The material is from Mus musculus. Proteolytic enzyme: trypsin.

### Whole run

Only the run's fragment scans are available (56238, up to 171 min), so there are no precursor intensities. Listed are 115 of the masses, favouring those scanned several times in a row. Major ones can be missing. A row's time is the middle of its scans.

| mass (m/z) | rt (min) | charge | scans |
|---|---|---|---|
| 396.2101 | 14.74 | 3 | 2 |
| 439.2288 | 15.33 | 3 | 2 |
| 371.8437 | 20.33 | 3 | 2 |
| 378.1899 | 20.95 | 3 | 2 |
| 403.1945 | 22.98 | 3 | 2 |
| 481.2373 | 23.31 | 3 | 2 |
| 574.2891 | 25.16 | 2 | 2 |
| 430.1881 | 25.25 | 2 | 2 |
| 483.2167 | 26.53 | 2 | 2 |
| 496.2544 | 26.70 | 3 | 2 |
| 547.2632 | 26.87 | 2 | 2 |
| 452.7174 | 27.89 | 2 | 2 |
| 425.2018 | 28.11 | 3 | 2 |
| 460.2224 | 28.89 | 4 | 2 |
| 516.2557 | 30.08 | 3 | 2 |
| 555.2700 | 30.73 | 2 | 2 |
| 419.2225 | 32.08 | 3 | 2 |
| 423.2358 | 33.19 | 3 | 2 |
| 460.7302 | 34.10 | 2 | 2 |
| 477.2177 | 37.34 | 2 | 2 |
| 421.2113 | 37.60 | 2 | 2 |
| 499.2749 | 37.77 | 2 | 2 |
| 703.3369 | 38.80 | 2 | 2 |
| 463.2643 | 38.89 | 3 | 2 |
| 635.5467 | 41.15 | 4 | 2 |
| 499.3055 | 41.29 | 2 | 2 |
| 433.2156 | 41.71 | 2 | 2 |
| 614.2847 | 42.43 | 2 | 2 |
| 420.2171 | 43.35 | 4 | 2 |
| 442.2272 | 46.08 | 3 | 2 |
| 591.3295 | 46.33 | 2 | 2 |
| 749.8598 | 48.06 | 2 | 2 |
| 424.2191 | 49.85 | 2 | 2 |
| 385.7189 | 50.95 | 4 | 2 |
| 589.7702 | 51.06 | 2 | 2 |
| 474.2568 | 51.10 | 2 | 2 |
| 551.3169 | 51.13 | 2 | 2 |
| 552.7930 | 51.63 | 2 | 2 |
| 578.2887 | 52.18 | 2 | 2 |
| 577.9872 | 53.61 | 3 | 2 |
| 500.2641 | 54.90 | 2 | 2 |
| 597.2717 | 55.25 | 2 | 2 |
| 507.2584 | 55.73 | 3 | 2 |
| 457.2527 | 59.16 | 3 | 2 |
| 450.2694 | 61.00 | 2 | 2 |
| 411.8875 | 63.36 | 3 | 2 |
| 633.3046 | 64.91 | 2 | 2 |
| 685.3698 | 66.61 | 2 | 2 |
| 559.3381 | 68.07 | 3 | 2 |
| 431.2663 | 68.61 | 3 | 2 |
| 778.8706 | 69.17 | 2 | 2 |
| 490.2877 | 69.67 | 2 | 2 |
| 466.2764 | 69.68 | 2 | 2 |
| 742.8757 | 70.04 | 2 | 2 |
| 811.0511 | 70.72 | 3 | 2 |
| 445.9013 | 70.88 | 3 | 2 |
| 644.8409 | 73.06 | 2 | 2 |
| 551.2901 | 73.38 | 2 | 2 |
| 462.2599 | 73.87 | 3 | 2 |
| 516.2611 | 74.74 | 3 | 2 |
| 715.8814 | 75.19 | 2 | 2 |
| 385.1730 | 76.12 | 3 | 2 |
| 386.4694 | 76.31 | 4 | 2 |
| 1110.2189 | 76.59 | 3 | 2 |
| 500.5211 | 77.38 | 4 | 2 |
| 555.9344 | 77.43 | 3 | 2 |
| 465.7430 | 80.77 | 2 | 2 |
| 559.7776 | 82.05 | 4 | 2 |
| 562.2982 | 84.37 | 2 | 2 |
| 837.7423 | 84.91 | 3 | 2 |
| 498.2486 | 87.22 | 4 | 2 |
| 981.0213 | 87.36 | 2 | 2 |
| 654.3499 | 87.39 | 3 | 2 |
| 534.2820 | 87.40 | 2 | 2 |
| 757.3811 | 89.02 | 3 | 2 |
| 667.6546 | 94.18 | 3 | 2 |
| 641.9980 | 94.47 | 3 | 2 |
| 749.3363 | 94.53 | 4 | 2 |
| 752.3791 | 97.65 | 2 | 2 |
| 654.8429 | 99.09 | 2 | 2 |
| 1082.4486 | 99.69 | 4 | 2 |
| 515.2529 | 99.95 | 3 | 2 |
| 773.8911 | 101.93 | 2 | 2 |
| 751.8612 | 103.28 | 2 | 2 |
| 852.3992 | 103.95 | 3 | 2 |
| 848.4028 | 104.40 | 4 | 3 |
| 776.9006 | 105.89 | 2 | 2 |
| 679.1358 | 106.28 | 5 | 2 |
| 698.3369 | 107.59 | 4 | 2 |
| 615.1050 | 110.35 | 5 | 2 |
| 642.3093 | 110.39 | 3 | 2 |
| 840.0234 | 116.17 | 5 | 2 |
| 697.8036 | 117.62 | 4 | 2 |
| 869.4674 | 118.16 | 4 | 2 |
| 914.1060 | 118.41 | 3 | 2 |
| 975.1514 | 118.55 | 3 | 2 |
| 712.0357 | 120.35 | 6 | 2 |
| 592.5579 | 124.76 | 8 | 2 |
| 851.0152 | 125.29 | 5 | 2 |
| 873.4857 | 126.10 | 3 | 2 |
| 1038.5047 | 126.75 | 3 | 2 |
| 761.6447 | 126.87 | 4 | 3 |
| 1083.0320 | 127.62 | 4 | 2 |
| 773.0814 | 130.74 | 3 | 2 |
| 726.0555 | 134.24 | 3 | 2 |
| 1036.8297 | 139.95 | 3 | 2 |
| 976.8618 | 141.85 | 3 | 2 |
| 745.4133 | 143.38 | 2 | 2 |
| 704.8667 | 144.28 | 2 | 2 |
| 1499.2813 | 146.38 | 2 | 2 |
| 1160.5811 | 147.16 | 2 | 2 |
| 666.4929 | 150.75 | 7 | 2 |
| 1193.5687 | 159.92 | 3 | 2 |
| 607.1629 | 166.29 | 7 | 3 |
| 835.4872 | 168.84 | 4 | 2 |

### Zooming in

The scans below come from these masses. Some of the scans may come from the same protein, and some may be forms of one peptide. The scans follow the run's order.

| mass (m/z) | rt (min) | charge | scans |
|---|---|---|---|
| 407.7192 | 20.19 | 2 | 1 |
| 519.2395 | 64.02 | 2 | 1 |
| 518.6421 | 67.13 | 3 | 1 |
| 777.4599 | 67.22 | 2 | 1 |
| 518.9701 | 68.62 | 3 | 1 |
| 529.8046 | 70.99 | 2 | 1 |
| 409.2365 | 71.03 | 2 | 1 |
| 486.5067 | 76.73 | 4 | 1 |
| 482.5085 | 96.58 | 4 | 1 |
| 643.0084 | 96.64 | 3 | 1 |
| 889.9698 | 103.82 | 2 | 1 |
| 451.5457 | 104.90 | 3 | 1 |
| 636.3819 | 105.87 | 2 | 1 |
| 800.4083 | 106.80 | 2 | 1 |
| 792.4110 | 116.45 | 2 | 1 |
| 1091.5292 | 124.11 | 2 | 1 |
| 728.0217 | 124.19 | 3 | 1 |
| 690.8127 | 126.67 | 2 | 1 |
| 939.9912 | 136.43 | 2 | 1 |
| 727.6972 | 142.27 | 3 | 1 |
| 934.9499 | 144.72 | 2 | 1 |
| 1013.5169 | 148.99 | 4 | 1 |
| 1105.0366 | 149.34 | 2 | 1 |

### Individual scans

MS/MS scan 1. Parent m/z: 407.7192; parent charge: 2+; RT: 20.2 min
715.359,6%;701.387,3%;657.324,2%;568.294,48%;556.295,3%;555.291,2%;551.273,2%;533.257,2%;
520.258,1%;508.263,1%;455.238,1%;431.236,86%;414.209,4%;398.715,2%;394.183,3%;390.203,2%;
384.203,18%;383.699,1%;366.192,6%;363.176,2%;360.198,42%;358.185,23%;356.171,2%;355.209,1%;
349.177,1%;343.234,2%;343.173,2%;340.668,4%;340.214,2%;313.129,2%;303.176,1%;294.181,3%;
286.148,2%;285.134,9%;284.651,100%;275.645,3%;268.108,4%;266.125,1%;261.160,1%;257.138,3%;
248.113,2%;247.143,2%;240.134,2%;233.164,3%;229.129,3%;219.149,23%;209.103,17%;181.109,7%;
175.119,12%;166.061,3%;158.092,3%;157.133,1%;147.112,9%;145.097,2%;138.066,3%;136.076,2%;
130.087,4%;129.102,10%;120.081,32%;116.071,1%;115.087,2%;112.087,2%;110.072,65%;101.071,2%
Proposed peptide: VFHAGGAR
Assignment confidence: firm, 99%
From: Dehydrogenase/reductase SDR family member 7C (Dhrs7c, Q8CHS7)
What each peak is: 110.07 Imm-H, 112.09 Imm-R-NH3, 120.08 Imm-F, 158.09 y1-NH3+, 175.12 y1+, 181.11 int. HA-CO, 209.10 int. HA, 219.15 a2+, 229.13 b2-H2O+, 247.14 b2+, 257.14 int. FH-CO, 266.13 int. HAG, 284.65 y6++, 285.13 int. FH, 286.15 y3-NH3+, 303.18 y3+, 343.17 y4-NH3+, 356.17 int. FHA, 358.19 y7++, 360.20 y4+, 366.19 b3-H2O+, 384.20 b3+, 398.72 precursor-H2O++, 414.21 y5-NH3+, 431.24 y5+, 455.24 b4+, 551.27 b6-H2O+, 568.29 y6+, 715.36 y7+

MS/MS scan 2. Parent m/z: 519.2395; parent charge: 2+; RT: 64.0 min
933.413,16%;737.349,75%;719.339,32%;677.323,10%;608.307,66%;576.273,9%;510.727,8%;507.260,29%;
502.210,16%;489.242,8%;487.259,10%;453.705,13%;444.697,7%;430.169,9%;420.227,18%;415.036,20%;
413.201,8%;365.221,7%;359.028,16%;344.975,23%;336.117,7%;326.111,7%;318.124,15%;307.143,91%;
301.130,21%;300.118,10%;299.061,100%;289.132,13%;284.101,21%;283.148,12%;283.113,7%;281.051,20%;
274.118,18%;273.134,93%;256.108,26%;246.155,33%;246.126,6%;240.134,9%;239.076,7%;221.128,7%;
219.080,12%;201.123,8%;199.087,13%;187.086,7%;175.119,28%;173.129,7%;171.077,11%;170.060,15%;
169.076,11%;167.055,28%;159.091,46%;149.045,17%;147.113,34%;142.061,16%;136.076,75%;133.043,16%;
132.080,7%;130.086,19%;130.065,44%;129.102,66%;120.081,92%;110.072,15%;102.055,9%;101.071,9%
Proposed peptide: NWETSIC[Carbamidomethyl]K
Assignment confidence: firm, 99%
From: Dehydrogenase/reductase SDR family member 7C (Dhrs7c, Q8CHS7)
What each peak is: 102.06 Imm-E, 129.10 y1-H2O+, 130.09 y1-NH3+, 133.04 Imm-C(cam), 147.11 y1+, 159.09 Imm-W, 273.13 a2+, 284.10 b2-NH3+, 289.13 y2-H2O+, 301.13 b2+, 307.14 y2+, 420.23 y3+, 430.17 b3+, 453.71 y7-NH3++, 507.26 y4+, 510.73 precursor-NH3++, 608.31 y5+, 719.34 y6-H2O+, 737.35 y6+

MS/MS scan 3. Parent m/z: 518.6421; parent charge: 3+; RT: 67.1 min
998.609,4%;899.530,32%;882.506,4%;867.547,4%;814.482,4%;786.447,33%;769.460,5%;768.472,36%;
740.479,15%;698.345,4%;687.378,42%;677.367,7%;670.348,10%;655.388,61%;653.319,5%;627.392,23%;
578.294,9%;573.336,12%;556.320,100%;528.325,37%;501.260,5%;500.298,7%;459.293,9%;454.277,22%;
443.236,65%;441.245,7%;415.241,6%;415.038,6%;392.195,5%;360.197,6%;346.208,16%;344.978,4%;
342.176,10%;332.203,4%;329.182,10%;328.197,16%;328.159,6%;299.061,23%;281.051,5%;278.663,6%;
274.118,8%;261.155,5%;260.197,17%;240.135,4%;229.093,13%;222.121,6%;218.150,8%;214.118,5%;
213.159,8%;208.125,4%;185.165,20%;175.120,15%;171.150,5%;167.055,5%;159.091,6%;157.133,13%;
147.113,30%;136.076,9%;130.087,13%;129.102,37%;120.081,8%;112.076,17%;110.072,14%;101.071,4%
Proposed peptide: RTGQIVLVNNIQAK
Assignment confidence: firm, 99%
From: Dehydrogenase/reductase SDR family member 7C (Dhrs7c, Q8CHS7)
What each peak is: 101.07 Imm-Q, 129.10 y1-H2O+, 130.09 y1-NH3+, 147.11 y1+, 185.17 int. IV-CO, 213.16 int. IV, 214.12 int. VN, 218.15 y2+, 222.12 b4++, 229.09 int. NN, 278.66 b5++, 328.16 int. VNN, 328.20 b6++, 329.18 y3-NH3+, 342.18 int. NNI, 346.21 y3+, 415.24 a4+, 441.25 int. LVNN, 443.24 b4+, 459.29 y4+, 528.33 a5+, 556.32 b5+, 573.34 y5+, 627.39 a6+, 655.39 b6+, 670.35 y6-NH3+, 687.38 y6+, 740.48 a7+, 768.47 b7+, 786.45 y7+, 867.55 b8+, 882.51 y8-NH3+, 899.53 y8+

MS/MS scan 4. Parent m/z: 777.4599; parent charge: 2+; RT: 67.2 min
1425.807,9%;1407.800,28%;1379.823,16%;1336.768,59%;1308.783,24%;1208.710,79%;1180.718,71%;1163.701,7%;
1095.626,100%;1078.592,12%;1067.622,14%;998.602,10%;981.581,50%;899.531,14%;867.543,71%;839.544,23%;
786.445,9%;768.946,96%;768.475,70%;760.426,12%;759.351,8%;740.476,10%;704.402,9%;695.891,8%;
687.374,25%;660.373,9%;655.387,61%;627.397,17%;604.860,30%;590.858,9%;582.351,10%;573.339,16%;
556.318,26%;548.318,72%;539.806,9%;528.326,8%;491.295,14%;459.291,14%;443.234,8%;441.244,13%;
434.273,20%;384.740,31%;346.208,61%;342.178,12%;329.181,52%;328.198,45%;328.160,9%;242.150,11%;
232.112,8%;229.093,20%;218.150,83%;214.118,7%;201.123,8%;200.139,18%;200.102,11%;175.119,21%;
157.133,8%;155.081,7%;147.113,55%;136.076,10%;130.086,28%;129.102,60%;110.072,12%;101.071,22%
Same neutral mass as scan 3, at another charge and at about the same time. The peaks in common include that scan's y1+, y2+, y3+, y4+, y5+, y6+, y7+ and y8+.
Proposed peptide: RTGQIVLVNNIQAK
Assignment confidence: firm, 99%
From: Dehydrogenase/reductase SDR family member 7C (Dhrs7c, Q8CHS7)
What each peak is: 101.07 Imm-Q, 129.10 y1-H2O+, 130.09 y1-NH3+, 147.11 y1+, 200.10 int. QA, 200.14 y2-H2O+, 201.12 y2-NH3+, 214.12 int. VN, 218.15 y2+, 229.09 int. NN, 242.15 int. QI, 328.16 int. VNN, 328.20 y3-H2O+, 329.18 y3-NH3+, 342.18 int. NNI, 346.21 y3+, 384.74 b7++, 434.27 b8++, 441.24 int. LVNN, 443.23 b4+, 459.29 y4+, 491.30 b9++, 528.33 a5+, 539.81 b10-NH3++, 548.32 b10++, 556.32 b5+, 573.34 y5+, 604.86 b11++, 627.40 a6+, 655.39 b6+, 660.37 b12-NH3++, 687.37 y6+, 695.89 b13-NH3++, 704.40 b13++, 740.48 a7+, 768.48 b7+, 768.95 precursor-NH3++, 786.45 y7+, 839.54 a8+, 867.54 b8+, 899.53 y8+, 981.58 b9+, 998.60 y9+, 1078.59 b10-NH3+, 1095.63 b10+, 1180.72 a11+, 1208.71 b11+, 1336.77 b12+, 1407.80 b13+

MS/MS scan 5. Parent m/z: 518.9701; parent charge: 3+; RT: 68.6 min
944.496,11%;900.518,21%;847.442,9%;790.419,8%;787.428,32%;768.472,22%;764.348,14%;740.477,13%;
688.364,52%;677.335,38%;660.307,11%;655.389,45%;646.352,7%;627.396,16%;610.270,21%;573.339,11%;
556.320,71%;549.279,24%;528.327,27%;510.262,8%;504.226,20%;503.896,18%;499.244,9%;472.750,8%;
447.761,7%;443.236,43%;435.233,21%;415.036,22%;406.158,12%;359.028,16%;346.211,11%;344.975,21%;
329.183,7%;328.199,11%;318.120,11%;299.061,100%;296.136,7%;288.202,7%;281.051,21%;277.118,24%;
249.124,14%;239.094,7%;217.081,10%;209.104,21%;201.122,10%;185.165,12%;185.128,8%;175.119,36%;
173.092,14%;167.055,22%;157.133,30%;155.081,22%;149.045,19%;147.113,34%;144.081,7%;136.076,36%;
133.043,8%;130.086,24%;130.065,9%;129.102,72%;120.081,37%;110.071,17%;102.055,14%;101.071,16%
Relative to scan 4, this peptide measures about 0.98 Da heavier. Recurring here: that scan's b4+, b5+, b6+, b7+, y1+, y3+ and y5+. Shifted by that mass: scan 4's y6+ to 688.36, y7+ to 787.43, y8+ to 900.52.
Proposed peptide: RTGQIVLVN[Deamidated]NIQAK
Assignment confidence: good, 90%
Alternatives: RTGQIVLVNN[Deamidated]IQAK - speculative, 5%
Same sequence; the site is what is uncertain.
From: Dehydrogenase/reductase SDR family member 7C (Dhrs7c, Q8CHS7)
What each peak is (top candidate): 101.07 Imm-Q, 129.10 y1-H2O+, 130.09 y1-NH3+, 147.11 y1+, 201.12 y2-NH3+, 328.20 b6++, 329.18 y3-NH3+, 346.21 y3+, 443.24 b4+, 528.33 a5+, 556.32 b5+, 573.34 y5+, 627.40 a6+, 655.39 b6+, 688.36 y6+, 740.48 a7+, 768.47 b7+, 787.43 y7+, 900.52 y8+

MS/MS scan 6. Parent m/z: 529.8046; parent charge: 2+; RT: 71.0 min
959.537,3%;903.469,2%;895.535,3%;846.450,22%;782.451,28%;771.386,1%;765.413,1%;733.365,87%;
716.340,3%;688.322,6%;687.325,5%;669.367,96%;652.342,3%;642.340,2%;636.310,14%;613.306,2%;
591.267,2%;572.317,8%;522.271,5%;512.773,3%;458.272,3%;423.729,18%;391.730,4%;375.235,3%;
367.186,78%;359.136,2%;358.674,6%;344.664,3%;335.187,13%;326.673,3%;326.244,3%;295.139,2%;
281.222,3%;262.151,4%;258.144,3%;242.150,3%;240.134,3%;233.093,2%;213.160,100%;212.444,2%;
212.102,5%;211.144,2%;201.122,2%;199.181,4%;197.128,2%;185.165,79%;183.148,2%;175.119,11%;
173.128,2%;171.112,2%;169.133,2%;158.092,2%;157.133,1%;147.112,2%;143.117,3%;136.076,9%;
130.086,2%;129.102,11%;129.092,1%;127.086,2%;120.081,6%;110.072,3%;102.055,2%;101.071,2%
Proposed peptide: VLLPNM[Oxidation]ISR
Assignment confidence: firm, 99%
From: Dehydrogenase/reductase SDR family member 7C (Dhrs7c, Q8CHS7)
What each peak is: 158.09 y1-NH3+, 173.13 int. IS-CO, 175.12 y1+, 183.15 int. LP-CO, 185.17 a2+, 201.12 int. IS, 211.14 int. LP, 212.10 int. PN, 213.16 b2+, 262.15 y2+, 326.24 b3+, 335.19 y6-CH4SO++, 358.67 y6-NH3++, 359.14 int. PNM[Oxidation], 367.19 y6++, 375.24 y3+, 391.73 y7-CH4SO++, 423.73 y7++, 458.27 y4-CH4SO+, 522.27 y4+, 572.32 y5-CH4SO+, 636.31 y5+, 669.37 y6-CH4SO+, 716.34 y6-NH3+, 733.37 y6+, 782.45 y7-CH4SO+, 846.45 y7+, 895.54 y8-CH4SO+, 959.54 y8+

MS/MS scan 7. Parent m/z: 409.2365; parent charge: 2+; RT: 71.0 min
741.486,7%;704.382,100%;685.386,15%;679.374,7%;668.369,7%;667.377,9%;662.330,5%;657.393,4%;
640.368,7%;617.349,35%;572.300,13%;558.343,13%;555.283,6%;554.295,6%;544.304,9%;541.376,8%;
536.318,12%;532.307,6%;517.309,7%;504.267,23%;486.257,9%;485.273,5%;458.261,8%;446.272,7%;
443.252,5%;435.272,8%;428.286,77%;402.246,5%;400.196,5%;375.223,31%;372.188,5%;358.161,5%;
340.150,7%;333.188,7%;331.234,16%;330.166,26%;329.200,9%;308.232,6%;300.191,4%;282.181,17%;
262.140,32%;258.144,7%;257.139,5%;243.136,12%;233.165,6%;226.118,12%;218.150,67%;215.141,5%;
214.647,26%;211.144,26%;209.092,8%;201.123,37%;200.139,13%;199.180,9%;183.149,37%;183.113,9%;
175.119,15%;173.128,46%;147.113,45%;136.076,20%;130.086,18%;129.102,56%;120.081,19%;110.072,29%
Proposed peptide: ISLELDK
Assignment confidence: firm, 99%
From: Dehydrogenase/reductase SDR family member 7C (Dhrs7c, Q8CHS7)
What each peak is: 129.10 y1-H2O+, 130.09 y1-NH3+, 147.11 y1+, 173.13 a2+, 183.11 b2-H2O+, 201.12 b2+, 262.14 y2+, 330.17 int. SLE, 340.15 int. ELD-H2O, 358.16 int. ELD, 375.22 y3+, 443.25 b4+, 486.26 y4-H2O+, 504.27 y4+, 617.35 y5+, 704.38 y6+
Probably co-isolated: INKESLLPIAK (3+, m/z 409.25): 218.15 y2+, 331.23 y3+, 428.29 y4+, 485.27 b4+, 572.30 b5+, 685.39 b6+, 741.49 y7+

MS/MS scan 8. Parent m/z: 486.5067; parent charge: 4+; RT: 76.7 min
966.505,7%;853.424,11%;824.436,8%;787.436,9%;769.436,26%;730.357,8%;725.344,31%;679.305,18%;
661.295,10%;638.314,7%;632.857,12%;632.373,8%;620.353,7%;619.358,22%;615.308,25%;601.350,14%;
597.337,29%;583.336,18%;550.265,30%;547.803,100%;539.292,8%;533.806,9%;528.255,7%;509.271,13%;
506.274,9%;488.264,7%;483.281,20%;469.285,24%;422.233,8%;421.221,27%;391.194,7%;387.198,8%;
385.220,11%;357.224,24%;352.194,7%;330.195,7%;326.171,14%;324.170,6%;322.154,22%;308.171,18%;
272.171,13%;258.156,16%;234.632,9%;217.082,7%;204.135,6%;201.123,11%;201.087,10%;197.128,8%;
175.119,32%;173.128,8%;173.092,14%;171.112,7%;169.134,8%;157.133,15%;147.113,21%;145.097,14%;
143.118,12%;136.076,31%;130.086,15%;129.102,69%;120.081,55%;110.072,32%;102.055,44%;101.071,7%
Proposed peptide: KLAYGVHPVEVAEEVM[Oxidation]R
Assignment confidence: firm, 99%
From: Dehydrogenase/reductase SDR family member 7C (Dhrs7c, Q8CHS7)
What each peak is: 102.06 Imm-E, 110.07 Imm-H, 136.08 Imm-Y, 175.12 y1+, 258.16 b5-H2O++, 322.15 y2+, 326.17 int. PVE, 357.22 y3-CH4SO+, 385.22 b7++, 391.19 int. AYGV, 421.22 y3+, 422.23 b12+++, 483.28 b9++, 539.29 b10-NH3++, 547.80 b10++, 550.27 y4+, 597.34 b11++, 615.31 y5-CH4SO+, 632.37 b6+, 632.86 b12++, 661.30 y5-H2O+, 679.31 y5+, 769.44 b7+

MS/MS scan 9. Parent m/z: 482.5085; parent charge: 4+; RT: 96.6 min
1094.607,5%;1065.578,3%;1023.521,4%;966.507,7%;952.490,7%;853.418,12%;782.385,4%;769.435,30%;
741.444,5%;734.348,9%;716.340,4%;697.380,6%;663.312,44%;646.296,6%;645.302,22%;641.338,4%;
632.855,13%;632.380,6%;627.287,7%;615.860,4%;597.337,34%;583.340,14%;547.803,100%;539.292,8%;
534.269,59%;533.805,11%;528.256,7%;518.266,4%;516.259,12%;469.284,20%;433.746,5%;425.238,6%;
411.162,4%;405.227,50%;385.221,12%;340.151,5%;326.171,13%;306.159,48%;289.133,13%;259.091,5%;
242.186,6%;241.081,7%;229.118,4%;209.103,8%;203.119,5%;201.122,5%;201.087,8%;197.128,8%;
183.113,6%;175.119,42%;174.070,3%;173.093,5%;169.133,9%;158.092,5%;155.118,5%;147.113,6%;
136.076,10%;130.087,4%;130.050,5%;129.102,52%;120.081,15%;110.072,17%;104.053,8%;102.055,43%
Relative to scan 8, this peptide measures about 15.99 Da lighter. Shared peaks include that scan's b6+, b7+, b7++, b10++, b11++, b12++ and y1+. Moved by the same mass: that scan's y2+ to 306.16, y3+ to 405.23, y4+ to 534.27, y5+ to 663.31.
Proposed peptide: KLAYGVHPVEVAEEVMR
Assignment confidence: firm, 99%
From: Dehydrogenase/reductase SDR family member 7C (Dhrs7c, Q8CHS7)
What each peak is: 102.06 Imm-E, 104.05 Imm-M, 110.07 Imm-H, 136.08 Imm-Y, 158.09 y1-NH3+, 169.13 int. PV-CO, 173.09 int. AE-CO, 175.12 y1+, 197.13 int. PV, 201.09 int. AE, 201.12 int. VE-CO, 203.12 y3++, 229.12 int. VE, 241.08 int. EE-H2O, 242.19 b2+, 259.09 int. EE, 289.13 y2-NH3+, 306.16 y2+, 326.17 int. PVE, 385.22 b7++, 405.23 y3+, 425.24 b8-NH3++, 433.75 b8++, 516.26 y4-H2O+, 534.27 y4+, 539.29 b10-NH3++, 547.80 b10++, 597.34 b11++, 632.38 b6+, 632.86 b12++, 645.30 y5-H2O+, 663.31 y5+, 697.38 b13++, 716.34 y6-H2O+, 734.35 y6+, 741.44 a7+, 769.44 b7+, 1094.61 b10+

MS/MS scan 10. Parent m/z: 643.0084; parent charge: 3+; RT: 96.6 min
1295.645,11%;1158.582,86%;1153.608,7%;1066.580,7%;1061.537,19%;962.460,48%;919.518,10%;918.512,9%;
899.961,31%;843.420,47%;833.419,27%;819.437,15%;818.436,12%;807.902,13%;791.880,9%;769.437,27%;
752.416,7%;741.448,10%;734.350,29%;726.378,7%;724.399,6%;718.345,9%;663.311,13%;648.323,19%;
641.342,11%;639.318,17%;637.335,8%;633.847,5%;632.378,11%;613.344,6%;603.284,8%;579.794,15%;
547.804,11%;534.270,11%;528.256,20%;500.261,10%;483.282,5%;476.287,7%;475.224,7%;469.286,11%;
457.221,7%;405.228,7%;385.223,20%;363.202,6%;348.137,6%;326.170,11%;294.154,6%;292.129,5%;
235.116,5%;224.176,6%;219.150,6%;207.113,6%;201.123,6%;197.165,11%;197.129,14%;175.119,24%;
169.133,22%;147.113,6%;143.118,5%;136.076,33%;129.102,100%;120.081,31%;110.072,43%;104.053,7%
The same neutral mass as scan 9, in a different charge state and at about the same time. Recurring here: that scan's b7+, b7++, b10++, y1+, y3+, y4+, y5+ and y6+.
Proposed peptide: KLAYGVHPVEVAEEVMR
Assignment confidence: firm, 99%
From: Dehydrogenase/reductase SDR family member 7C (Dhrs7c, Q8CHS7)
What each peak is: 104.05 Imm-M, 110.07 Imm-H, 136.08 Imm-Y, 169.13 int. PV-CO, 175.12 y1+, 197.13 int. PV, 224.18 b2-H2O+, 292.13 int. AYG, 294.15 int. GVH, 326.17 int. PVE, 385.22 b7++, 405.23 y3+, 457.22 int. YGVH, 476.29 b4+, 483.28 b9++, 534.27 y4+, 547.80 b10++, 579.79 y10++, 632.38 b6+, 637.34 precursor-NH3+++, 639.32 y11-H2O++, 648.32 y11++, 663.31 y5+, 734.35 y6+, 752.42 b7-NH3+, 769.44 b7+, 807.90 y14++, 833.42 y7+, 843.42 y15++, 899.96 y16++, 962.46 y8+, 1061.54 y9+, 1158.58 y10+, 1295.65 y11+

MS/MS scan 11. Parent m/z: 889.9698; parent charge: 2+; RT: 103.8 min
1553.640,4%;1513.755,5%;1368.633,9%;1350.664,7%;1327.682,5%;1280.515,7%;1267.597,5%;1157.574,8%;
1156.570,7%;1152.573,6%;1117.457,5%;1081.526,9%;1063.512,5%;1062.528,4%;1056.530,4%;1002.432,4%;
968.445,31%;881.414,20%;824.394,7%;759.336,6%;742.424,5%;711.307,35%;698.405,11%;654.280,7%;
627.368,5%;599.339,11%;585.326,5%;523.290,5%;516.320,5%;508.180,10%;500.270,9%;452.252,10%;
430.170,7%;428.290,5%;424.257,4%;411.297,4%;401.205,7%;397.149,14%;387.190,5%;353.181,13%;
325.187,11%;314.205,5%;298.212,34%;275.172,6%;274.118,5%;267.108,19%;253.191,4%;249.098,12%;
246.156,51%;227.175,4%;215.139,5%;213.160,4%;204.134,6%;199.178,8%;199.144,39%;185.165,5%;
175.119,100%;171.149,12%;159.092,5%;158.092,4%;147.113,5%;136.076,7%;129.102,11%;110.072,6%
Proposed peptide: VVVITDAISGLGKEC[Trioxidation]AR
Assignment confidence: good, 90%
From: Dehydrogenase/reductase SDR family member 7C (Dhrs7c, Q8CHS7)
What each peak is: 158.09 y1-NH3+, 171.15 a2+, 175.12 y1+, 185.17 int. VI-CO, 199.14 b2+, 213.16 int. VI, 215.14 int. IT, 246.16 y2+, 298.21 b3+, 314.21 int. VIT, 397.15 y3+, 401.21 int. ITDA, 411.30 b4+, 508.18 y4-H2O+, 627.37 b6+, 654.28 y5+, 698.41 b7+, 711.31 y6+, 824.39 y7+, 881.41 y8+, 968.45 y9+, 1063.51 y10-H2O+, 1081.53 y10+, 1152.57 y11+, 1267.60 y12+, 1368.63 y13+

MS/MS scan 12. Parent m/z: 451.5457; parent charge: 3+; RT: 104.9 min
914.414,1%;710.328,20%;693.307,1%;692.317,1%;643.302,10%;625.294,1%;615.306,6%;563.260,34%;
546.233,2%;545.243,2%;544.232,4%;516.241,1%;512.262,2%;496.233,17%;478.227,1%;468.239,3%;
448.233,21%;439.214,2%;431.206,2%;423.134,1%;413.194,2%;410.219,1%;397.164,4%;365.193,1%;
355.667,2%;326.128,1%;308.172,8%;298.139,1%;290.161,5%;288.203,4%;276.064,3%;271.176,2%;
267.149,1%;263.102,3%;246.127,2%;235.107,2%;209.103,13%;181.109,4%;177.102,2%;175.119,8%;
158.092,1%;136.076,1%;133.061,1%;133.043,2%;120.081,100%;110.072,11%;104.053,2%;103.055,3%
Proposed peptide: HAVMGFFDC[Carbamidomethyl]LR
Assignment confidence: firm, 99%
From: Dehydrogenase/reductase SDR family member 7C (Dhrs7c, Q8CHS7)
What each peak is: 104.05 Imm-M, 110.07 Imm-H, 120.08 Imm-F, 133.04 Imm-C(cam), 158.09 y1-NH3+, 175.12 y1+, 181.11 a2+, 209.10 b2+, 235.11 int. FD-CO, 263.10 int. FD, 271.18 y2-NH3+, 276.06 int. DC[Carbamidomethyl], 288.20 y2+, 290.16 b3-H2O+, 308.17 b3+, 355.67 y5++, 423.13 int. FDC[Carbamidomethyl], 431.21 y3-NH3+, 439.21 b4+, 448.23 y3+, 468.24 a5+, 478.23 b5-H2O+, 496.23 b5+, 546.23 y4-NH3+, 563.26 y4+, 615.31 a6+, 625.29 b6-H2O+, 643.30 b6+, 692.32 y5-H2O+, 693.31 y5-NH3+, 710.33 y5+, 914.41 y7+

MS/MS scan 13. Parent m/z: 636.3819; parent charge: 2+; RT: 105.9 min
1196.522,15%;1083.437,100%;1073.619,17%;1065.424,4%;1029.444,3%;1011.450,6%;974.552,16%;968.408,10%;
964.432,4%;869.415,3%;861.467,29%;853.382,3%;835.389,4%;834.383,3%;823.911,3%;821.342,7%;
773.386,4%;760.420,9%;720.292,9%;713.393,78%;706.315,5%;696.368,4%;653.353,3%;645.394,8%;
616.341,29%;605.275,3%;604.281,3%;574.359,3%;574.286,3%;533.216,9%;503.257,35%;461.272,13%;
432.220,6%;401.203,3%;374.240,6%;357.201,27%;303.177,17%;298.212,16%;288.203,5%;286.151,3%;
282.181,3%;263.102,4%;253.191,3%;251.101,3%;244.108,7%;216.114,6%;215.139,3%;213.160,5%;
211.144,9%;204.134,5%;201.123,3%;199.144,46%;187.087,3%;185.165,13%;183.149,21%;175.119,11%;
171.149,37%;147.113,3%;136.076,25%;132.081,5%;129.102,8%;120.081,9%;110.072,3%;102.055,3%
Compared with scan 11, this peptide measures about 507.18 Da lighter. Shared peaks include scan 11's b2+ and b3+. Shifted by that mass: scan 11's y6+ to 204.13 (y2+ here), y8+ to 374.24 (y4+ here), y9+ to 461.27 (y5+ here), y10+ to 574.36 (y6+ here), y11+ to 645.39 (y7+ here).
Proposed peptide: VVVITDAISGLGK
Assignment confidence: firm, 99%
From: Dehydrogenase/reductase SDR family member 7C (Dhrs7c, Q8CHS7)
What each peak is: 129.10 y1-H2O+, 147.11 y1+, 171.15 a2+, 199.14 b2+, 204.13 y2+, 298.21 b3+, 374.24 y4+, 401.20 int. ITDA, 461.27 y5+, 574.36 y6+, 645.39 y7+, 760.42 y8+, 861.47 y9+, 974.55 y10+, 1073.62 y11+

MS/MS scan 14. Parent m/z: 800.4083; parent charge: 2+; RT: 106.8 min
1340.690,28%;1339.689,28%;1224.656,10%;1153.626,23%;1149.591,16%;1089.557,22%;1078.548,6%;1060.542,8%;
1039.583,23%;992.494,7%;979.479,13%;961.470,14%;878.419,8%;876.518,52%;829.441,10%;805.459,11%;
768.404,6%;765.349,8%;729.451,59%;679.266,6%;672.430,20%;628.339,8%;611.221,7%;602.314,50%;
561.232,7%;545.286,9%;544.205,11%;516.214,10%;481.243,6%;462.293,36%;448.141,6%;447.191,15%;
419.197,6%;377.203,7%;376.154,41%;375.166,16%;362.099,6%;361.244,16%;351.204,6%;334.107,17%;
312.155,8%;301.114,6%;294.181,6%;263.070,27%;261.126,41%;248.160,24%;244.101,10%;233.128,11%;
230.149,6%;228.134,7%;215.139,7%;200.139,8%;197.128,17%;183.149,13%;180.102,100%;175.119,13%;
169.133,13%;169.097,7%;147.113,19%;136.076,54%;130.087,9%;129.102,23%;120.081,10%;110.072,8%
Proposed peptide: IM[Oxidation]DANYFGPITLTK
Assignment confidence: firm, 99%
From: Dehydrogenase/reductase SDR family member 7C (Dhrs7c, Q8CHS7)
What each peak is: 120.08 Imm-F, 129.10 y1-H2O+, 130.09 y1-NH3+, 136.08 Imm-Y, 147.11 y1+, 197.13 b2-CH4SO+, 215.14 int. IT, 230.15 y2-H2O+, 233.13 a2+, 248.16 y2+, 261.13 b2+, 263.07 int. M[Oxidation]D, 301.11 int. DAN, 312.16 b3-CH4SO+, 334.11 int. M[Oxidation]DA, 361.24 y3+, 376.15 b3+, 419.20 a4+, 447.19 b4+, 462.29 y4+, 544.21 b5-NH3+, 561.23 b5+, 672.43 y6+, 729.45 y7+, 768.40 precursor-CH4SO++, 876.52 y8+, 1039.58 y9+, 1153.63 y10+, 1224.66 y11+, 1339.69 y12+, 1340.69 y12+ isotope
Probably co-isolated: NLDAVHDITVAYPYNIPQTEK (3+, m/z 801.07): 228.13 b2+, 377.20 y3+, 602.31 y5+, 765.35 b7+, 829.44 y7+, 979.48 b9+, 1078.55 b10+, 1089.56 y9+, 1149.59 b11+

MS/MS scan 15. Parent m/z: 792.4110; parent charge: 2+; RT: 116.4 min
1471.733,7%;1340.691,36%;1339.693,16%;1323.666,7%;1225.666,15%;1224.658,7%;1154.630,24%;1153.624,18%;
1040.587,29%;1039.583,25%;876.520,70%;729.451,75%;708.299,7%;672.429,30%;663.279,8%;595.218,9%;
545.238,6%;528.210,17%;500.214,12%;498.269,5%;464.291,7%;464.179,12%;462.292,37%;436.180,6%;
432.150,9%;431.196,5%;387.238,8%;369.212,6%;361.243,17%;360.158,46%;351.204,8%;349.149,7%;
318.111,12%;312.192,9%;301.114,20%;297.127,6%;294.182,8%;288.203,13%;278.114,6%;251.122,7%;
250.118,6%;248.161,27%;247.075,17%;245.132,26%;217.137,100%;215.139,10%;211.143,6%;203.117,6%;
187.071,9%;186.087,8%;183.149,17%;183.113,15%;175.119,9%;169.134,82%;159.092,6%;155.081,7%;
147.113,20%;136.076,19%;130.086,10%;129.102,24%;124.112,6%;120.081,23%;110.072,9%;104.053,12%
Relative to scan 14, this peptide measures about 15.99 Da lighter. Shared peaks include scan 14's y4+, y6+, y7+, y8+, y9+, y10+, y11+ and y12+. Shifted by that mass: scan 14's b2+ to 245.13, b3+ to 360.16, b4+ to 431.20, b5+ to 545.24.
Proposed peptide: IMDANYFGPITLTK
Assignment confidence: firm, 99%
From: Dehydrogenase/reductase SDR family member 7C (Dhrs7c, Q8CHS7)
What each peak is: 104.05 Imm-M, 120.08 Imm-F, 129.10 y1-H2O+, 130.09 y1-NH3+, 136.08 Imm-Y, 147.11 y1+, 155.08 int. GP, 183.15 int. PI-CO, 186.09 int. AN, 187.07 int. DA, 211.14 int. PI, 215.14 int. IT, 217.14 a2+, 245.13 b2+, 247.08 int. MD, 248.16 y2+, 250.12 int. NY-CO, 278.11 int. NY, 294.18 int. PIT-H2O, 301.11 int. DAN, 312.19 int. PIT, 318.11 int. MDA, 349.15 int. ANY, 360.16 b3+, 361.24 y3+, 369.21 int. GPIT, 431.20 b4+, 462.29 y4+, 464.18 int. DANY, 528.21 b5-NH3+, 545.24 b5+, 672.43 y6+, 708.30 b6+, 729.45 y7+, 876.52 y8+, 1039.58 y9+, 1040.59 y9+ isotope, 1153.62 y10+, 1154.63 y10+ isotope, 1224.66 y11+, 1339.69 y12+

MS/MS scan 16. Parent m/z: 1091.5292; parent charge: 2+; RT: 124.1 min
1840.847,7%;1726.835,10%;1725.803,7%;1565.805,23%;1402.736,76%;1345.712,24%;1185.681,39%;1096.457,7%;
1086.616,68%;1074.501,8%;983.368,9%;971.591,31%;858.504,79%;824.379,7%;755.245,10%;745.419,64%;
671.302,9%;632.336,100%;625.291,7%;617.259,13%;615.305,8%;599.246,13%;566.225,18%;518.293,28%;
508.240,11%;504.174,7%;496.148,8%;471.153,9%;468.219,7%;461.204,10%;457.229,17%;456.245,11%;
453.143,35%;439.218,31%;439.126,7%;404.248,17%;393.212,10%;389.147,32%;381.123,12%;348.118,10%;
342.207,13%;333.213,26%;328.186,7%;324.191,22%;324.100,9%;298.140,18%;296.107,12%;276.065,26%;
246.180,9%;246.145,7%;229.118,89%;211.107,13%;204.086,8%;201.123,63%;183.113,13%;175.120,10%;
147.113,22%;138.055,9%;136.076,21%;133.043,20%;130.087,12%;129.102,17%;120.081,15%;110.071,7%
Proposed peptide: EVLDC[Carbamidomethyl]YGC[Carbamidomethyl]VDILINNASVK
Assignment confidence: firm, 99%
From: Dehydrogenase/reductase SDR family member 7C (Dhrs7c, Q8CHS7)
What each peak is: 129.10 y1-H2O+, 130.09 y1-NH3+, 133.04 Imm-C(cam), 136.08 Imm-Y, 147.11 y1+, 201.12 a2+, 211.11 b2-H2O+, 229.12 b2+, 246.18 y2+, 276.07 int. DC[Carbamidomethyl], 296.11 int. C[Carbamidomethyl]Y-CO, 324.10 int. C[Carbamidomethyl]Y, 324.19 b3-H2O+, 328.19 int. VLD, 333.21 y3+, 381.12 int. C[Carbamidomethyl]YG, 389.15 int. LDC[Carbamidomethyl], 404.25 y4+, 439.13 int. DC[Carbamidomethyl]Y, 439.22 b4-H2O+, 457.23 b4+, 496.15 int. DC[Carbamidomethyl]YG, 518.29 y5+, 599.25 b5-H2O+, 615.31 y6-NH3+, 617.26 b5+, 632.34 y6+, 745.42 y7+, 858.50 y8+, 971.59 y9+, 1086.62 y10+, 1185.68 y11+, 1345.71 y12+, 1402.74 y13+, 1565.81 y14+, 1840.85 y16+

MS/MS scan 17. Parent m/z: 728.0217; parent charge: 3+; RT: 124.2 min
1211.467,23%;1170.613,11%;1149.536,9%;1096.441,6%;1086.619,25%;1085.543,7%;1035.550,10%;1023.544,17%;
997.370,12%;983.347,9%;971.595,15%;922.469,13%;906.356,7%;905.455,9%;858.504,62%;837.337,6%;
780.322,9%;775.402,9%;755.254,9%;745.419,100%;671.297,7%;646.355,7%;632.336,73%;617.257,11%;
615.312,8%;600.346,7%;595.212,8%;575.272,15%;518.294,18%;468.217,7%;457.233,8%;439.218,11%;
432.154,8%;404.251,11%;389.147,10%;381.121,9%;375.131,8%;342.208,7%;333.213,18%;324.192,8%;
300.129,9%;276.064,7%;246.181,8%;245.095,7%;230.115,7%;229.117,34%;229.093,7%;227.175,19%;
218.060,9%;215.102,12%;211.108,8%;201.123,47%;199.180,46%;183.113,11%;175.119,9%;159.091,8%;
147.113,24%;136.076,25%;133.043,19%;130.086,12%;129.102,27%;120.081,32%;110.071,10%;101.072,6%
The same neutral mass as scan 16, at another charge and at about the same time. The peaks in common include that scan's y3+, y4+, y5+, y6+, y7+, y8+, y9+ and y10+.
Proposed peptide: EVLDC[Carbamidomethyl]YGC[Carbamidomethyl]VDILINNASVK
Assignment confidence: firm, 99%
From: Dehydrogenase/reductase SDR family member 7C (Dhrs7c, Q8CHS7)
What each peak is: 129.10 y1-H2O+, 130.09 y1-NH3+, 133.04 Imm-C(cam), 136.08 Imm-Y, 147.11 y1+, 199.18 int. IL-CO, 201.12 a2+, 211.11 b2-H2O+, 215.10 int. VD, 218.06 int. GC[Carbamidomethyl], 227.18 int. IL, 229.09 int. NN, 229.12 b2+, 246.18 y2+, 276.06 int. DC[Carbamidomethyl], 300.13 int. NNA, 324.19 b3-H2O+, 333.21 y3+, 375.13 int. C[Carbamidomethyl]VD, 381.12 int. C[Carbamidomethyl]YG, 389.15 int. LDC[Carbamidomethyl], 404.25 y4+, 432.15 int. GC[Carbamidomethyl]VD, 439.22 b4-H2O+, 457.23 b4+, 518.29 y5+, 615.31 y6-NH3+, 617.26 b5+, 632.34 y6+, 745.42 y7+, 780.32 b6+, 837.34 b7+, 858.50 y8+, 971.60 y9+, 997.37 b8+, 1086.62 y10+, 1096.44 b9+, 1211.47 b10+
Probably co-isolated: KIEFEQFLPM[Oxidation]MQAISNNK (3+, m/z 728.70): 646.36 y6+, 775.40 b6+, 905.46 y8+, 922.47 b7+, 1035.55 b8+, 1149.54 y10+

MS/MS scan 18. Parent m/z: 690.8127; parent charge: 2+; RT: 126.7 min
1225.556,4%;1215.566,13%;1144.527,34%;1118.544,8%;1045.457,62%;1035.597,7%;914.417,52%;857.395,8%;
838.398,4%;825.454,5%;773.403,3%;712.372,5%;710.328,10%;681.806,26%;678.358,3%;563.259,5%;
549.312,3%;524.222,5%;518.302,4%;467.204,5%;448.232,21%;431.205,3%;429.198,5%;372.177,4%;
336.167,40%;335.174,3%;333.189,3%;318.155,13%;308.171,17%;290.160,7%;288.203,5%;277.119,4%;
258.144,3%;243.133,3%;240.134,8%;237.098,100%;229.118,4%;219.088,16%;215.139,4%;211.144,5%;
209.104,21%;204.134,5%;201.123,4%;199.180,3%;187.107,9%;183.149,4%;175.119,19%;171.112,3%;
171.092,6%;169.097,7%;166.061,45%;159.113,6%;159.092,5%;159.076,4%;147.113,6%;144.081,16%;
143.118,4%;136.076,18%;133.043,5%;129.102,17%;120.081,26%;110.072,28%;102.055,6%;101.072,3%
Compared with scan 12, the neutral mass is about 28.00 Da heavier. The peaks in common include scan 12's y1+, y2+, y3+, y4+, y5+ and y7+. Shifted by that mass: that scan's b2+ to 237.10, b3+ to 336.17, b4+ to 467.20, b5+ to 524.22.
Proposed peptide: [Formyl]-HAVMGFFDC[Carbamidomethyl]LR
Assignment confidence: good, 90%
From: Dehydrogenase/reductase SDR family member 7C (Dhrs7c, Q8CHS7)
What each peak is: 110.07 Imm-H, 120.08 Imm-F, 133.04 Imm-C(cam), 143.12 int. AV-CO, 166.06 b1+, 171.11 int. AV, 175.12 y1+, 209.10 a2+, 219.09 b2-H2O+, 237.10 b2+, 288.20 y2+, 308.17 a3+, 318.16 b3-H2O+, 336.17 b3+, 429.20 y6++, 431.21 y3-NH3+, 448.23 y3+, 467.20 b4+, 524.22 b5+, 563.26 y4+, 681.81 precursor-H2O++, 710.33 y5+, 857.40 y6+, 914.42 y7+, 1045.46 y8+, 1144.53 y9+, 1215.57 y10+

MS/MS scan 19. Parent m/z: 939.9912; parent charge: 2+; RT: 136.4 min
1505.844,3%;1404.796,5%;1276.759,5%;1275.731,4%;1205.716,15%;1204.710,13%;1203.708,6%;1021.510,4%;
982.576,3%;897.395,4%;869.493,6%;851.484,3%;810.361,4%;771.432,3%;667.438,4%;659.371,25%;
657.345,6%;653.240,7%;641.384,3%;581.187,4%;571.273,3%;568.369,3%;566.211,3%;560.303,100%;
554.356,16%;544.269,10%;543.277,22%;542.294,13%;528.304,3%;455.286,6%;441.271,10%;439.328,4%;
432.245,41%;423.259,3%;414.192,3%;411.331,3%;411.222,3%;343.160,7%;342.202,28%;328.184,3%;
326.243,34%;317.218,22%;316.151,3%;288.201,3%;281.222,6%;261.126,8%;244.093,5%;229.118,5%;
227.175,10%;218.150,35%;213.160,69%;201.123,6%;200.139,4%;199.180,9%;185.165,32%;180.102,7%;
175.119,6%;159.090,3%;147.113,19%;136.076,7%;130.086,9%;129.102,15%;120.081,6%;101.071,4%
Proposed peptide: LVLLDLSDISC[Trioxidation]VQDVAK
Assignment confidence: good, 90%
From: Dehydrogenase/reductase SDR family member 7C (Dhrs7c, Q8CHS7)
What each peak is: 101.07 Imm-Q, 129.10 y1-H2O+, 130.09 y1-NH3+, 147.11 y1+, 185.17 a2+, 199.18 int. LL-CO, 200.14 y2-H2O+, 201.12 y2-NH3+, 213.16 b2+, 218.15 y2+, 227.18 int. LL, 229.12 int. LD, 244.09 int. QD, 316.15 int. DLS, 317.22 y3+, 326.24 b3+, 342.20 int. LLD, 343.16 int. VQD, 411.33 a4+, 432.25 y4+, 439.33 b4+, 441.27 int. VLLD, 455.29 int. LLDL, 542.29 y5-H2O+, 543.28 y5-NH3+, 554.36 b5+, 560.30 y5+, 659.37 y6+, 667.44 b6+, 810.36 y7+, 851.48 b8-H2O+, 869.49 b8+, 897.40 y8+, 982.58 b9+

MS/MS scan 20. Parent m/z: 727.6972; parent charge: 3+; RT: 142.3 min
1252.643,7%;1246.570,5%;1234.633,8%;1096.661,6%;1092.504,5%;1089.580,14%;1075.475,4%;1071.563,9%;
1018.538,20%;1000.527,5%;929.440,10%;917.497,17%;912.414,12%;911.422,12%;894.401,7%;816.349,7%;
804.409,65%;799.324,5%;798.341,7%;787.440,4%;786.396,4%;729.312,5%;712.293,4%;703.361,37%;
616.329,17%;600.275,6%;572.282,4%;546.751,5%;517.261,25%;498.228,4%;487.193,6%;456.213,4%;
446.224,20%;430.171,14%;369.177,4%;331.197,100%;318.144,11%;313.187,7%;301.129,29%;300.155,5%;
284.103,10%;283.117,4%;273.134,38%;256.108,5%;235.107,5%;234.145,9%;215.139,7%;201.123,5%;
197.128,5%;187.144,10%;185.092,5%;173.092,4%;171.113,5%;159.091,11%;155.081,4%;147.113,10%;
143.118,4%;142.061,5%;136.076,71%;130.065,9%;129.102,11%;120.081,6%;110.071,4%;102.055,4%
Proposed peptide: NWEGLESLYATLTSVADPSK
Assignment confidence: firm, 99%
From: Dehydrogenase/reductase SDR family member 7C (Dhrs7c, Q8CHS7)
What each peak is: 102.06 Imm-E, 129.10 y1-H2O+, 136.08 Imm-Y, 143.12 int. GL-CO, 147.11 y1+, 155.08 int. AT-H2O, 159.09 Imm-W, 171.11 int. GL, 173.09 int. AT, 185.09 int. PS, 187.14 int. TL-CO, 197.13 int. TL-H2O, 201.12 int. SL, 215.14 int. TL, 234.15 y2+, 235.11 int. YA, 273.13 a2+, 283.12 b2-H2O+, 284.10 b2-NH3+, 300.16 y6-NH3++, 301.13 b2+, 313.19 y3-H2O+, 331.20 y3+, 430.17 b3+, 446.22 y4+, 487.19 b4+, 517.26 y5+, 572.28 a5+, 600.28 b5+, 616.33 y6+, 703.36 y7+, 712.29 b6-NH3+, 729.31 b6+, 786.40 y8-H2O+, 798.34 b7-H2O+, 799.32 b7-NH3+, 804.41 y8+, 816.35 b7+, 911.42 b8-H2O+, 912.41 b8-NH3+, 917.50 y9+, 929.44 b8+, 1000.53 y10-H2O+, 1018.54 y10+, 1071.56 y11-H2O+, 1075.48 b9-NH3+, 1089.58 y11+, 1092.50 b9+, 1234.63 y12-H2O+, 1246.57 b11-H2O+, 1252.64 y12+

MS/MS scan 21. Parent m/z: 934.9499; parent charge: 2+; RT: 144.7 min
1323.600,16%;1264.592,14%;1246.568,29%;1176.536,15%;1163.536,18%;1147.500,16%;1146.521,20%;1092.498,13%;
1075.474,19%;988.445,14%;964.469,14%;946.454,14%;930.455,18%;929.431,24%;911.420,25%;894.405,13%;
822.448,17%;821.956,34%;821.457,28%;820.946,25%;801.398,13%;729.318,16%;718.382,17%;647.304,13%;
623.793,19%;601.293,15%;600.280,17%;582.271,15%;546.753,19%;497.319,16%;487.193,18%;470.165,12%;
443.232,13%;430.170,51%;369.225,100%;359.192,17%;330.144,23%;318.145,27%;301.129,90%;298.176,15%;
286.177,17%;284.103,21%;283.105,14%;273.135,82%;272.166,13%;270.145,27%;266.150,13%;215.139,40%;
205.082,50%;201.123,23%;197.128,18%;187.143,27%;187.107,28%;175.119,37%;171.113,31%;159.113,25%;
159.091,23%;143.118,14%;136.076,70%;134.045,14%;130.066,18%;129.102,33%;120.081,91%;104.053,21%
Relative to scan 20, the neutral mass is about 312.18 Da lighter. Shared peaks include scan 20's b2+, b3+, b4+, b5+, b6+, b8+ and b9+. Shifted by that mass: that scan's y5+ to 205.08 (y2+ here).
Proposed peptide: NWEGLESLYATLTSVAD
Assignment confidence: firm, 99%
From: Dehydrogenase/reductase SDR family member 7C (Dhrs7c, Q8CHS7)
What each peak is: 134.05 y1+, 136.08 Imm-Y, 159.09 Imm-W, 205.08 y2+, 273.14 a2+, 284.10 b2-NH3+, 286.18 int. ATL, 301.13 b2+, 359.19 int. TSVA, 430.17 b3+, 470.17 b4-NH3+, 487.19 b4+, 582.27 b5-H2O+, 600.28 b5+, 729.32 b6+, 911.42 b8-H2O+, 929.43 b8+, 1075.47 b9-NH3+, 1092.50 b9+, 1163.54 b10+, 1246.57 b11-H2O+, 1264.59 b11+

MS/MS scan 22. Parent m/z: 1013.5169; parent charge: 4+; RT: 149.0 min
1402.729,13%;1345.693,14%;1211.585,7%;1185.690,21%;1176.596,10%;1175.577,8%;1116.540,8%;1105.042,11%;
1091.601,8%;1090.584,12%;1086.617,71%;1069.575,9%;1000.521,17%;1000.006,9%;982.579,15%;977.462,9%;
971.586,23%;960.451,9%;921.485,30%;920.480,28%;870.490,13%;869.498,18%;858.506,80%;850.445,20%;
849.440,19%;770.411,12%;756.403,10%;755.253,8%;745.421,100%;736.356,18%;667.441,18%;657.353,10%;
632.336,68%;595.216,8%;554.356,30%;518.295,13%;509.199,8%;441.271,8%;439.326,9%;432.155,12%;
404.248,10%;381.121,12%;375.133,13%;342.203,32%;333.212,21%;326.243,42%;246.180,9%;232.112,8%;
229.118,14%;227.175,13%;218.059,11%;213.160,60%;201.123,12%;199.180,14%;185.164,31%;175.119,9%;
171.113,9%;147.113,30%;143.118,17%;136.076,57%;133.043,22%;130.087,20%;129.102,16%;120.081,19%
Against scan 16, this peptide measures about 1868.99 Da heavier. Recurring here: that scan's y6+, y7+, y8+, y9+, y10+, y11+, y12+ and y13+.
Proposed peptide: LVLLDLSDISC[Carbamidomethyl]VQDVAKEVLDC[Carbamidomethyl]YGC[Carbamidomethyl]VDILINNASVK
Assignment confidence: firm, 99%
From: Dehydrogenase/reductase SDR family member 7C (Dhrs7c, Q8CHS7)
What each peak is: 129.10 y1-H2O+, 130.09 y1-NH3+, 133.04 Imm-C(cam), 136.08 Imm-Y, 147.11 y1+, 185.16 a2+, 199.18 int. LL-CO, 201.12 int. LS, 213.16 b2+, 218.06 int. GC[Carbamidomethyl], 227.18 int. LL, 229.12 int. LD, 246.18 y2+, 326.24 b3+, 333.21 y3+, 342.20 int. LLD, 375.13 int. C[Carbamidomethyl]VD, 381.12 int. C[Carbamidomethyl]YG, 404.25 y4+, 432.16 int. GC[Carbamidomethyl]VD, 439.33 b4+, 441.27 int. VLLD, 518.30 y5+, 554.36 b5+, 632.34 y6+, 667.44 b6+, 745.42 y7+, 858.51 y8+, 869.50 b8+, 971.59 y9+, 977.46 y17++, 982.58 b9+, 1000.01 b18++, 1069.58 y10-NH3+, 1086.62 y10+, 1185.69 y11+, 1345.69 y12+, 1402.73 y13+
Probably co-isolated: GILGYTEDQVVSC[Carbamidomethyl]DFNSNSHSSTFDAGAGIALNDNFVK (4+, m/z 1013.22): 171.11 b2+, 736.36 y6+, 849.44 y7+, 920.48 y8+, 1090.58 y10+

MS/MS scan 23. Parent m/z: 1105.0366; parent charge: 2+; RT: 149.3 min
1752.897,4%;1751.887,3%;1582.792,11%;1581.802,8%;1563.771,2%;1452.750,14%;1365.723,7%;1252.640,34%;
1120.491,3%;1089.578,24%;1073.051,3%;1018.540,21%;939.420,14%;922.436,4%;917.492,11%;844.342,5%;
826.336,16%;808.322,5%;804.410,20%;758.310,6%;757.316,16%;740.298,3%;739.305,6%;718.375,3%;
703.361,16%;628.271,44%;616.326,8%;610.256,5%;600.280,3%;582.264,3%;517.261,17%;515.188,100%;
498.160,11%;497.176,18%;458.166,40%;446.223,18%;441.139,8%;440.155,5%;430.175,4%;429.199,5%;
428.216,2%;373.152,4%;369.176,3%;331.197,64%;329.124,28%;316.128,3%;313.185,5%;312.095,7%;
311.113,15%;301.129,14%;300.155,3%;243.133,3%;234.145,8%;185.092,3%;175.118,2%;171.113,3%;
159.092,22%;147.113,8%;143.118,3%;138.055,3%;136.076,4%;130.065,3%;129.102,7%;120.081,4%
Relative to scan 20, the neutral mass is about 27.99 Da heavier. Recurring here: that scan's y5+, y6+, y7+, y8+, y9+, y10+, y11+ and y12+. Shifted by that mass: that scan's b2+ to 329.12, b3+ to 458.17, b4+ to 515.19, b5+ to 628.27, b6+ to 757.32.
Proposed peptide: [Formyl]-NWEGLESLYATLTSVADPSK
Assignment confidence: fair, 70%
From: Dehydrogenase/reductase SDR family member 7C (Dhrs7c, Q8CHS7), if the peptide is right
What each peak is: 129.10 y1-H2O+, 136.08 Imm-Y, 143.12 int. GL-CO, 147.11 y1+, 159.09 Imm-W, 171.11 int. GL, 185.09 int. PS, 234.15 y2+, 243.13 int. LE, 300.16 int. EGL, 301.13 a2+, 311.11 b2-H2O+, 312.10 b2-NH3+, 313.19 y3-H2O+, 316.13 int. WE, 329.12 b2+, 331.20 y3+, 373.15 int. WEG, 428.22 y4-H2O+, 429.20 y4-NH3+, 430.18 a3+, 440.16 b3-H2O+, 441.14 b3-NH3+, 446.22 y4+, 458.17 b3+, 497.18 b4-H2O+, 498.16 b4-NH3+, 515.19 b4+, 517.26 y5+, 600.28 a5+, 610.26 b5-H2O+, 616.33 y6+, 628.27 b5+, 703.36 y7+, 718.38 y14-NH3++, 739.31 b6-H2O+, 757.32 b6+, 804.41 y8+, 826.34 b7-H2O+, 844.34 b7+, 917.49 y9+, 939.42 b8-H2O+, 1018.54 y10+, 1089.58 y11+, 1120.49 b9+, 1252.64 y12+, 1365.72 y13+, 1452.75 y14+, 1581.80 y15+, 1582.79 y15+ isotope

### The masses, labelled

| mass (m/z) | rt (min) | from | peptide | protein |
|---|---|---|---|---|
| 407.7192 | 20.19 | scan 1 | VFHAGGAR | Dhrs7c |
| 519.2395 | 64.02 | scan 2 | NWETSIC[Carbamidomethyl]K | Dhrs7c |
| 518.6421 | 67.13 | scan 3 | RTGQIVLVNNIQAK | Dhrs7c |
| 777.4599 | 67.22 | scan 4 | RTGQIVLVNNIQAK | Dhrs7c |
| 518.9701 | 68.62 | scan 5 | RTGQIVLVN[Deamidated]NIQAK (site uncertain) | Dhrs7c |
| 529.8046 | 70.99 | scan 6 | VLLPNM[Oxidation]ISR | Dhrs7c |
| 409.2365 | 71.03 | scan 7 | ISLELDK | Dhrs7c |
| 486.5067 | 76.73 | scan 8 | KLAYGVHPVEVAEEVM[Oxidation]R | Dhrs7c |
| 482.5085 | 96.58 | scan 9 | KLAYGVHPVEVAEEVMR | Dhrs7c |
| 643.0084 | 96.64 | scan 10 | KLAYGVHPVEVAEEVMR | Dhrs7c |
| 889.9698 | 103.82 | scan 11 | VVVITDAISGLGKEC[Trioxidation]AR | Dhrs7c |
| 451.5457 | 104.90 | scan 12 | HAVMGFFDC[Carbamidomethyl]LR | Dhrs7c |
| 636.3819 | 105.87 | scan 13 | VVVITDAISGLGK | Dhrs7c |
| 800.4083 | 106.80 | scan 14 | IM[Oxidation]DANYFGPITLTK | Dhrs7c |
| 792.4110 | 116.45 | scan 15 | IMDANYFGPITLTK | Dhrs7c |
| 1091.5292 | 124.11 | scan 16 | EVLDC[Carbamidomethyl]YGC[Carbamidomethyl]VDILINNASVK | Dhrs7c |
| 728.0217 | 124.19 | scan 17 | EVLDC[Carbamidomethyl]YGC[Carbamidomethyl]VDILINNASVK | Dhrs7c |
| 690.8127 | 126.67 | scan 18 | [Formyl]-HAVMGFFDC[Carbamidomethyl]LR | Dhrs7c |
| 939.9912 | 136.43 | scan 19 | LVLLDLSDISC[Trioxidation]VQDVAK | Dhrs7c |
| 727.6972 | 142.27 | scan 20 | NWEGLESLYATLTSVADPSK | Dhrs7c |
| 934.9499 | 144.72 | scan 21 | NWEGLESLYATLTSVAD | Dhrs7c |
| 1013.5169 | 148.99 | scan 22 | LVLLDLSDISC[Carbamidomethyl]VQDVAKEVLDC[Carbamidomethyl]YGC[Carbamidomethyl]VDILINNASVK | Dhrs7c |
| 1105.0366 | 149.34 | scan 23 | [Formyl]-NWEGLESLYATLTSVADPSK (uncertain) | Dhrs7c, if the peptide is right |

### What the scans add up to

- Scans 1, 2, 3, 4, 5, 6, 7, 8, 9, 10, 11, 12, 13, 14, 15, 16, 17, 18, 19, 20, 21 and 22: 15 peptides of Dehydrogenase/reductase SDR family member 7C (Dhrs7c, Q8CHS7). These scans cover residues 39-63, 70-89, 95-130, 138-144, 146-182, 196-206, 235-242 and 247-263 of its 311 residues. Scan 23 may belong here too.